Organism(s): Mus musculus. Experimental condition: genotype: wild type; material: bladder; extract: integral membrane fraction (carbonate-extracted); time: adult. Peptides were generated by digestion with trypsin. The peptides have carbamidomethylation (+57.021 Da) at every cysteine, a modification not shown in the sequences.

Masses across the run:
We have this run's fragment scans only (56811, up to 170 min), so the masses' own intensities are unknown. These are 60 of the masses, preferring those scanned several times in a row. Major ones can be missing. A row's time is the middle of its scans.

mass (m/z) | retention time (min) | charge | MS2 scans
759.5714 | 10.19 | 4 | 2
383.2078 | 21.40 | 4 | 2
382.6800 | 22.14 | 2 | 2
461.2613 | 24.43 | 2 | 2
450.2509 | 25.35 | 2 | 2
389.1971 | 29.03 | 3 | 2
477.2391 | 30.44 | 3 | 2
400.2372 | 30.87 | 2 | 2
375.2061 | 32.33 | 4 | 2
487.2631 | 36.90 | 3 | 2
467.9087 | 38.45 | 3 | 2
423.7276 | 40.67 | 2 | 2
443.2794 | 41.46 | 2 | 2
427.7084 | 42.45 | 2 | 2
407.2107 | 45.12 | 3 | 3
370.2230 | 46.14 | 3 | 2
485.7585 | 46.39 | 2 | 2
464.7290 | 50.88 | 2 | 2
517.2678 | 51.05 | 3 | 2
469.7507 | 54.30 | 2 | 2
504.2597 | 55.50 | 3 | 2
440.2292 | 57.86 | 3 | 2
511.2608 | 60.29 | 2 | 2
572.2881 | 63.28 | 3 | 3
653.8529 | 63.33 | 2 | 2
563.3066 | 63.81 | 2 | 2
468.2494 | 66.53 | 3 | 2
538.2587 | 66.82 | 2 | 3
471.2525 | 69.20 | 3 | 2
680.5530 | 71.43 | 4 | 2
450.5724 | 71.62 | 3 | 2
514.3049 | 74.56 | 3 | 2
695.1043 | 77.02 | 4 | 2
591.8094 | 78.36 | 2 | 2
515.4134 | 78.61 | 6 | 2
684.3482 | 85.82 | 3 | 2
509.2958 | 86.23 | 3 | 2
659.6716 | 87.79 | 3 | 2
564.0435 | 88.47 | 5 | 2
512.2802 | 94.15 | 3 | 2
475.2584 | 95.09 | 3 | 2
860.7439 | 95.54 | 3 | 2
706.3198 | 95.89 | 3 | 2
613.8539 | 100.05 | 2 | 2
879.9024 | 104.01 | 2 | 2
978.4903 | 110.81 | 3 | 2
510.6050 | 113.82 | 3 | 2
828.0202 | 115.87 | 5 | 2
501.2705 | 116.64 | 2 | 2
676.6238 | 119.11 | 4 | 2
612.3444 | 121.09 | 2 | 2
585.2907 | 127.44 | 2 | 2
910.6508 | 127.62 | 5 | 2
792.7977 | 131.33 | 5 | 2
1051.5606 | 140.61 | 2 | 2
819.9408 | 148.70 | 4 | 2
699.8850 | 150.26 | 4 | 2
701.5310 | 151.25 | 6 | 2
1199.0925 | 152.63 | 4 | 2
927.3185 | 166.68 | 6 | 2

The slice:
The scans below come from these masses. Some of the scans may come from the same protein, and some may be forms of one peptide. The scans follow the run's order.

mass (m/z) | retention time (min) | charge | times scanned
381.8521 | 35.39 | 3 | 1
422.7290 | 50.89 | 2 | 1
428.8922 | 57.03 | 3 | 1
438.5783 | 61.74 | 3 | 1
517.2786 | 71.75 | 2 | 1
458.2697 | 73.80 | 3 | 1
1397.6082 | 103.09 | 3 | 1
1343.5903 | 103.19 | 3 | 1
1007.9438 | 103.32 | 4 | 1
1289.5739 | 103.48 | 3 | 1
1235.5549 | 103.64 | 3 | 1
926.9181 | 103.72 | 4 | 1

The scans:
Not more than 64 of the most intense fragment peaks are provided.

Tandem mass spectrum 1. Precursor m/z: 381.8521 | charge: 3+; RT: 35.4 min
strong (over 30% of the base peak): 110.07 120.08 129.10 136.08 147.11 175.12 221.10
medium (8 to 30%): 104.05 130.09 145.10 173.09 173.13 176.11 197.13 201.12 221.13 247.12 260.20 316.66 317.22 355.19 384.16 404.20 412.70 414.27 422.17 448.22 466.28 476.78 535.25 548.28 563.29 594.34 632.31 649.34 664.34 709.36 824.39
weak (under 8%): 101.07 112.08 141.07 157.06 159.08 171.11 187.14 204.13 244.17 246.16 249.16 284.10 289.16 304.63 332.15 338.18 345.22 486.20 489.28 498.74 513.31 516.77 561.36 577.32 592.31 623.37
Sequences that fit:
1) FTADDQYKR, probability 99%
Peak assignments:
  101.07 immonium Q
  120.08 immonium F
  136.08 immonium Y
  175.12 y1
  221.13 a2
  289.16 y4-NH3²⁺
  355.19 y5²⁺
  412.70 y6²⁺
  448.22 y7²⁺
  466.28 y3
  498.74 y8²⁺
  535.25 int. DQYK
  594.34 y4
  709.36 y5
  824.39 y6

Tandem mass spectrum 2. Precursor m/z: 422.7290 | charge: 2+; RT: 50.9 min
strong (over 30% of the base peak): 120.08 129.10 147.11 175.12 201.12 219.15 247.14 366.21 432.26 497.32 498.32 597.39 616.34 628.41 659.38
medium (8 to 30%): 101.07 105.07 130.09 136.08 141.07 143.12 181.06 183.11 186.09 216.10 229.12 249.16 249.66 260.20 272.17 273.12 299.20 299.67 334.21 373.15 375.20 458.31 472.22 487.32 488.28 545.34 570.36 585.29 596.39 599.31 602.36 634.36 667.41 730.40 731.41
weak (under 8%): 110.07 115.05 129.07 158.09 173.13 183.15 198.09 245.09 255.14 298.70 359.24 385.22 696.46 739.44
Sequences that fit:
1) NIEELAR, probability 90%
Peak assignments:
  158.09 y1-NH3
  175.12 y1
  359.24 y3
  488.28 y4
  730.40 y6

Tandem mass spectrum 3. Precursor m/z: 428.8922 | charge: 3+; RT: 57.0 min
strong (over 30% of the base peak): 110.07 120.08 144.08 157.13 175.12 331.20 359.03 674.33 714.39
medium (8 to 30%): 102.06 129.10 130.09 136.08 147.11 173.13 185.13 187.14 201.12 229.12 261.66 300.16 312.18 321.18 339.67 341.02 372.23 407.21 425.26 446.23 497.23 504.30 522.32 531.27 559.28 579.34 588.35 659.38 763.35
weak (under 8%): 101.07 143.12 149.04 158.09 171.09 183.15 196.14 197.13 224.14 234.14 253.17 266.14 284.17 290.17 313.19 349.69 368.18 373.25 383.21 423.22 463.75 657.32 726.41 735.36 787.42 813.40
Sequences that fit:
1) LRCEFGPLHR, probability 99%
Peak assignments:
  102.06 immonium E
  110.07 immonium H
  120.08 immonium F
  158.09 y1-NH3
  175.12 y1
  253.17 b2-NH3
  261.66 y4²⁺
  290.17 y5²⁺
  312.18 y2
  423.22 p-NH3³⁺
  425.26 y3
  522.32 y4
  579.34 y5
  726.41 y6
  735.36 a6
  763.35 b6
Another precursor seems to contribute: ALDLDPSK/2 at m/z 429.73, with y1 147.11, b2 185.13, y2 234.14, b3 300.16, y3 331.20, y4 446.23, y6 674.33, y7 787.42

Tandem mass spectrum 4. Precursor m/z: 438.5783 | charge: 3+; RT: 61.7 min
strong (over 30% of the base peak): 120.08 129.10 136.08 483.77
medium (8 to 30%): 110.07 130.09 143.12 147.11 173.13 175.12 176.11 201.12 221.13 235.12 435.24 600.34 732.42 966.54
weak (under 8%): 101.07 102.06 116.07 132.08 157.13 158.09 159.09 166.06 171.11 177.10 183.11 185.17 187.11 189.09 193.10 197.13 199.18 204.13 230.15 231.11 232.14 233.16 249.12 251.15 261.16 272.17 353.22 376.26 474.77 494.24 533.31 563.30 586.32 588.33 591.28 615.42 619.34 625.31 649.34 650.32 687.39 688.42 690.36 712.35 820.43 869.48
Sequences that fit:
1) FTVPHLQDTKK, probability 99%
Peak assignments:
  101.07 immonium Q
  110.07 immonium H
  120.08 immonium F
  129.10 y1-H2O
  130.09 y1-NH3
  147.11 y1
  173.13 int. TV-CO
  183.11 int. TV-H2O
  197.13 int. VP
  201.12 int. TV
  221.13 a2
  230.15 int. TK
  231.11 b2-H2O
  235.12 int. PH
  249.12 b2
  251.15 int. HL
  376.26 y3
  435.24 y7²⁺
  474.77 y8-H2O²⁺
  483.77 y8²⁺
  494.24 int. HLQD
  533.31 y9²⁺
  619.34 y5
  732.42 y6
  869.48 y7
  966.54 y8

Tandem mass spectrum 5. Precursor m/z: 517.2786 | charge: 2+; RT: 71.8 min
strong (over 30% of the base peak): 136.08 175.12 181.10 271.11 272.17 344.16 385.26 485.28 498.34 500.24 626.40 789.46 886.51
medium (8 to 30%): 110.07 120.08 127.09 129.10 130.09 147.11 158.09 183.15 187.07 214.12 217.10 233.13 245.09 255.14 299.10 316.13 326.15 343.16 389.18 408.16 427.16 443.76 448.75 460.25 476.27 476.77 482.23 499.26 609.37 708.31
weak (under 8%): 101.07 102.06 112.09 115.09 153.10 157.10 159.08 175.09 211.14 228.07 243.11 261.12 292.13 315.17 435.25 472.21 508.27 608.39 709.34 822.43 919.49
Sequences that fit:
1) M[Oxidation]PYQILPR, probability 99%
Peak assignments:
  101.07 immonium Q
  112.09 immonium R-NH3
  136.08 immonium Y
  158.09 y1-NH3
  175.12 y1
  181.10 b2-CH4SO
  183.15 int. LP-CO
  211.14 int. LP
  217.10 a2
  233.13 int. PY-CO
  245.09 b2
  255.14 y2-NH3
  261.12 int. PY
  272.17 y2
  292.13 int. YQ
  385.26 y3
  389.18 int. PYQ
  408.16 b3
  435.25 y7-NH3²⁺
  443.76 y7²⁺
  485.28 p-CH4SO²⁺
  498.34 y4
  508.27 p-H2O²⁺
  609.37 y5-NH3
  626.40 y5
  789.46 y6
  886.51 y7

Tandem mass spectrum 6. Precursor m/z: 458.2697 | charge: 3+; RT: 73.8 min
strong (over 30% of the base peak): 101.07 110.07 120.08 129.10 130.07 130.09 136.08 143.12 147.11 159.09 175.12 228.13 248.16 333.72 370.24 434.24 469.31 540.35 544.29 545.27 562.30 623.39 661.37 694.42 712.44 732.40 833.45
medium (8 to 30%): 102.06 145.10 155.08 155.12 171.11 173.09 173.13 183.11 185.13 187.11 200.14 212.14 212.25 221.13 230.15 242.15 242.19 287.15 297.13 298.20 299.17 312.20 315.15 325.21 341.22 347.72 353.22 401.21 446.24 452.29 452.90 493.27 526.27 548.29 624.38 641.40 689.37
Sequences that fit:
1) KLQVATAVQWTK, probability 99%
Peak assignments:
  101.07 immonium Q
  129.10 y1-H2O
  130.09 y1-NH3
  143.12 int. VA-CO
  145.10 int. AT-CO
  147.11 y1
  155.08 int. AT-H2O
  159.09 immonium W
  171.11 int. VA
  173.09 int. AT
  200.14 int. QV-CO
  228.13 int. QV
  230.15 y2-H2O
  242.15 int. LQ
  242.19 b2
  248.16 y2
  287.15 int. QW-CO
  299.17 int. QVA
  312.20 b6-H2O²⁺
  315.15 int. QW
  341.22 int. LQV
  347.72 b7-H2O²⁺
  353.22 b3-NH3
  370.24 b3
  434.24 y3
  452.29 b4-NH3
  469.31 b4
  493.27 y9-H2O²⁺
  540.35 b5
  544.29 y4-H2O
  545.27 y4-NH3
  562.30 y4
  623.39 b6-H2O
  641.40 b6
  661.37 y5
  694.42 b7-H2O
  712.44 b7
  732.40 y6
  833.45 y7

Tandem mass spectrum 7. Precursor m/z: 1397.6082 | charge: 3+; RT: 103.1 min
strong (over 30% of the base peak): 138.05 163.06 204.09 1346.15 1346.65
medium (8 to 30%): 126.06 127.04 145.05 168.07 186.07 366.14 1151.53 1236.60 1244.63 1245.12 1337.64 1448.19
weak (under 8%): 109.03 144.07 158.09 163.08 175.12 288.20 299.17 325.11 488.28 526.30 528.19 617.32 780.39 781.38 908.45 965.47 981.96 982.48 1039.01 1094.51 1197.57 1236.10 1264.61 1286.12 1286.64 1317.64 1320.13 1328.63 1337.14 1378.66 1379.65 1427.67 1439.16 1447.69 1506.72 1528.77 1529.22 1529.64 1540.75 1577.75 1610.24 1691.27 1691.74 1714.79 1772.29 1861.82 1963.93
Sequences that fit:
1) NALN[Glycan:HexNAc2Hex8]LTFHAQNLGEGGAYEAELR, probability 90%
Peak assignments:
  138.05 ox HexNAc fragment
  144.07 ox HexNAc fragment
  158.09 a2
  168.07 ox HexNAc-2H2O
  175.12 y1
  186.07 ox HexNAc-H2O
  204.09 ox HexNAc
  288.20 y2
  299.17 b3
  366.14 ox HexHexNAc
  488.28 y4
  526.30 b5
  528.19 ox Hex2HexNAc
  617.32 y5
  780.39 y6
  908.45 y8
  965.47 y9
  981.96 y18²⁺
  1094.51 y10
  1151.53 y11
  1244.63 Y0²⁺
  1264.61 y12
  1346.15 Y1²⁺
  1346.65 Y1²⁺ 13C
  1378.66 y13
  1447.69 Y2²⁺
  1448.19 Y2²⁺ 13C
  1506.72 y14
  1577.75 y15

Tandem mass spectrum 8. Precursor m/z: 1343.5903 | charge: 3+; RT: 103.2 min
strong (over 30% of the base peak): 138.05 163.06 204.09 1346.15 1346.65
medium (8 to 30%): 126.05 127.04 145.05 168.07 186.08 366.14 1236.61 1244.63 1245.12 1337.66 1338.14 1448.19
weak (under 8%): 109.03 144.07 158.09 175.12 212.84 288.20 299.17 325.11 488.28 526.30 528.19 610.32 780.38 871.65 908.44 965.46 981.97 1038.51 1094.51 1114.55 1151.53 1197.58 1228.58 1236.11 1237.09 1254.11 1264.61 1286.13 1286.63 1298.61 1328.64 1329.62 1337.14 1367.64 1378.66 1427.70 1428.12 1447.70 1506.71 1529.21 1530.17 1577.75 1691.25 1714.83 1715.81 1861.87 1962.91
Sequences that fit:
1) NALN[Glycan:HexNAc2Hex7]LTFHAQNLGEGGAYEAELR, probability 90%
Peak assignments:
  138.05 ox HexNAc fragment
  144.07 ox HexNAc fragment
  158.09 a2
  168.07 ox HexNAc-2H2O
  175.12 y1
  186.08 ox HexNAc-H2O
  204.09 ox HexNAc
  288.20 y2
  299.17 b3
  366.14 ox HexHexNAc
  488.28 y4
  526.30 b5
  528.19 ox Hex2HexNAc
  610.32 b6-NH3
  780.38 y6
  908.44 y8
  965.46 y9
  981.97 y18²⁺
  1038.51 y19²⁺
  1094.51 y10
  1151.53 y11
  1244.63 Y0²⁺
  1264.61 y12
  1346.15 Y1²⁺
  1346.65 Y1²⁺ 13C
  1378.66 y13
  1447.70 Y2²⁺
  1506.71 y14
  1577.75 y15
  1714.83 y16
  1861.87 y17
  1962.91 y18

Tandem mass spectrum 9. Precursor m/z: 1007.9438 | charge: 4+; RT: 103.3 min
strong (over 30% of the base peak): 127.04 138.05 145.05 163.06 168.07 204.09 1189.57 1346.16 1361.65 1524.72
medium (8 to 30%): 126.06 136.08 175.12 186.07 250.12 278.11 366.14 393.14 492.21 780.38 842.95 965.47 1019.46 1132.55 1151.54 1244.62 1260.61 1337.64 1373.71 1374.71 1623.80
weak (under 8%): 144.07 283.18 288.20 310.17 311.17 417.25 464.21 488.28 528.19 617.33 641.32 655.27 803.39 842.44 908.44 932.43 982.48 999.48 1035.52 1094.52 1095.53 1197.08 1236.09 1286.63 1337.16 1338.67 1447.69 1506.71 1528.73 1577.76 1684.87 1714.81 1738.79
Sequences that fit:
1) NALN[Glycan:HexNAc2Hex7]LTFHAQNLGEGGAYEAELR, probability 90%
Peak assignments:
  136.08 immonium Y
  138.05 ox HexNAc fragment
  144.07 ox HexNAc fragment
  168.07 ox HexNAc-2H2O
  175.12 y1
  186.07 ox HexNAc-H2O
  204.09 ox HexNAc
  288.20 y2
  366.14 ox HexHexNAc
  417.25 y3
  488.28 y4
  528.19 ox Hex2HexNAc
  617.33 y5
  780.38 y6
  908.44 y8
  965.47 y9
  1095.53 y20²⁺
  1151.54 y11
  1244.62 Y0²⁺
  1346.16 Y1²⁺
  1447.69 Y2²⁺
  1506.71 y14
  1528.73 Y3²⁺
  1577.76 y15
  1714.81 y16

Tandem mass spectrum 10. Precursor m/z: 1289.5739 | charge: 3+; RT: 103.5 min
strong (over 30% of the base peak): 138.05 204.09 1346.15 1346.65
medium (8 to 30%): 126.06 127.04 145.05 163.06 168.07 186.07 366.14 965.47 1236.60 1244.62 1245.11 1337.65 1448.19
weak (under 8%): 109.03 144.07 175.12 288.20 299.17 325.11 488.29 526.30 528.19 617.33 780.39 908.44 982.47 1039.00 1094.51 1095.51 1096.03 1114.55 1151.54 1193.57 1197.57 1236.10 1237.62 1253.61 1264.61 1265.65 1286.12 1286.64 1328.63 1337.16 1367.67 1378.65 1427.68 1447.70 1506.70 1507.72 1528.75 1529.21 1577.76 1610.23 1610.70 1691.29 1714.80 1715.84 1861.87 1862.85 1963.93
Sequences that fit:
1) NALN[Glycan:HexNAc2Hex6]LTFHAQNLGEGGAYEAELR, probability 90%
Peak assignments:
  138.05 ox HexNAc fragment
  144.07 ox HexNAc fragment
  168.07 ox HexNAc-2H2O
  175.12 y1
  186.07 ox HexNAc-H2O
  204.09 ox HexNAc
  288.20 y2
  299.17 b3
  366.14 ox HexHexNAc
  488.29 y4
  526.30 b5
  528.19 ox Hex2HexNAc
  617.33 y5
  780.39 y6
  908.44 y8
  965.47 y9
  1094.51 y10
  1095.51 y20²⁺
  1151.54 y11
  1244.62 Y0²⁺
  1245.11 Y0²⁺ 13C
  1264.61 y12
  1346.15 Y1²⁺
  1378.65 y13
  1447.70 Y2²⁺
  1506.70 y14
  1528.75 Y3²⁺
  1577.76 y15
  1714.80 y16
  1861.87 y17

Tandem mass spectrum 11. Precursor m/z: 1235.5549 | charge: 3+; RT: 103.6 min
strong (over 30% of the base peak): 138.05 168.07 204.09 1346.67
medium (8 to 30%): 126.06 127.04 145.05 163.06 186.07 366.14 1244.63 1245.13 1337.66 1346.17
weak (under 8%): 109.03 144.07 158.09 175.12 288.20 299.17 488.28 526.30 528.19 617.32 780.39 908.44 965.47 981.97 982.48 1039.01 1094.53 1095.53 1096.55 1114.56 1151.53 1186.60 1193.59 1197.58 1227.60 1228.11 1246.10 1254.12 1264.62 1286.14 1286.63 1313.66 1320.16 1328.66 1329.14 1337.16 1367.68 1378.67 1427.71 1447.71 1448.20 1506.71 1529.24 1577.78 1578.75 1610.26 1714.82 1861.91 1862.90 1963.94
Sequences that fit:
1) NALN[Glycan:HexNAc2Hex5]LTFHAQNLGEGGAYEAELR, probability 90%
Peak assignments:
  138.05 ox HexNAc fragment
  144.07 ox HexNAc fragment
  158.09 a2
  168.07 ox HexNAc-2H2O
  175.12 y1
  186.07 ox HexNAc-H2O
  204.09 ox HexNAc
  288.20 y2
  299.17 b3
  366.14 ox HexHexNAc
  488.28 y4
  526.30 b5
  528.19 ox Hex2HexNAc
  617.32 y5
  780.39 y6
  908.44 y8
  965.47 y9
  981.97 y18²⁺
  982.48 y18²⁺ 13C
  1094.53 y10
  1095.53 y20²⁺
  1151.53 y11
  1244.63 Y0²⁺
  1264.62 y12
  1346.17 Y1²⁺
  1378.67 y13
  1447.71 Y2²⁺
  1506.71 y14
  1714.82 y16
  1861.91 y17
  1862.90 y17 13C

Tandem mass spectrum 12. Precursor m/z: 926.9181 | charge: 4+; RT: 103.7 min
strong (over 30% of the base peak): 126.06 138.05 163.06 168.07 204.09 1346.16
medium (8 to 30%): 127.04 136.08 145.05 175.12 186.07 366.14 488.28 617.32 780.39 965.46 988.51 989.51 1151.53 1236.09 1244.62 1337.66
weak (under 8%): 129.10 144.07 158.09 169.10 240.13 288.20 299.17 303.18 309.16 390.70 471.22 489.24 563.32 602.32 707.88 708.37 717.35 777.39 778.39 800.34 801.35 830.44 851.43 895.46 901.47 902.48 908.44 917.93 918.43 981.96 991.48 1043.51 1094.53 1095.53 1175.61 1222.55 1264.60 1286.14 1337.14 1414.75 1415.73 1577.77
Sequences that fit:
1) NALN[Glycan:HexNAc2Hex5]LTFHAQNLGEGGAYEAELR, probability 90%
Peak assignments:
  136.08 immonium Y
  138.05 ox HexNAc fragment
  144.07 ox HexNAc fragment
  158.09 a2
  168.07 ox HexNAc-2H2O
  175.12 y1
  186.07 ox HexNAc-H2O
  204.09 ox HexNAc
  288.20 y2
  299.17 b3
  366.14 ox HexHexNAc
  390.70 y6²⁺
  488.28 y4
  617.32 y5
  780.39 y6
  851.43 y7
  908.44 y8
  965.46 y9
  981.96 y18²⁺
  1094.53 y10
  1095.53 y20²⁺
  1151.53 y11
  1244.62 Y0²⁺
  1264.60 y12
  1346.16 Y1²⁺
  1577.77 y15

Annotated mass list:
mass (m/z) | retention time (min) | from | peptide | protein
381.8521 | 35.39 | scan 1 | FTADDQYKR | Nbas
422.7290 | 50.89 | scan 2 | NIEELAR | Nbas (or a close relative)
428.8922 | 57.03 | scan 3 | LRCEFGPLHR | Itga5
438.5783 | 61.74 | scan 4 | FTVPHLQDTKK | Itga5
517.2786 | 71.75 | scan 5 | M[Oxidation]PYQILPR | Itga5
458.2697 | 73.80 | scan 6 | KLQVATAVQWTK | Itga5
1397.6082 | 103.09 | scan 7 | NALN[Glycan:HexNAc2Hex8]LTFHAQNLGEGGAYEAELR | Itga5
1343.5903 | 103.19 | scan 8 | NALN[Glycan:HexNAc2Hex7]LTFHAQNLGEGGAYEAELR | Itga5
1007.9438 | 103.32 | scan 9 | NALN[Glycan:HexNAc2Hex7]LTFHAQNLGEGGAYEAELR | Itga5
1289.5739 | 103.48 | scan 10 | NALN[Glycan:HexNAc2Hex6]LTFHAQNLGEGGAYEAELR | Itga5
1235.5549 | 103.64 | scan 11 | NALN[Glycan:HexNAc2Hex5]LTFHAQNLGEGGAYEAELR | Itga5
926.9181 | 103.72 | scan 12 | NALN[Glycan:HexNAc2Hex5]LTFHAQNLGEGGAYEAELR | Itga5

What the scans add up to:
- Scans 1 and 2: 2 peptides of Neuroblastoma amplified sequence (Nbas, E9Q411). These scans cover residues 1645-1653 and 2311-2317 of its 2356 residues. 1 of the peptides could also come from a close relative.
- Scans 3, 4, 5, 6, 7, 8, 9, 10, 11 and 12: 5 peptides of Integrin alpha-5 (Itga5, P11688). These scans cover residues 675-697, 752-762, 923-932, 970-977 and 983-994 of its 1053 residues.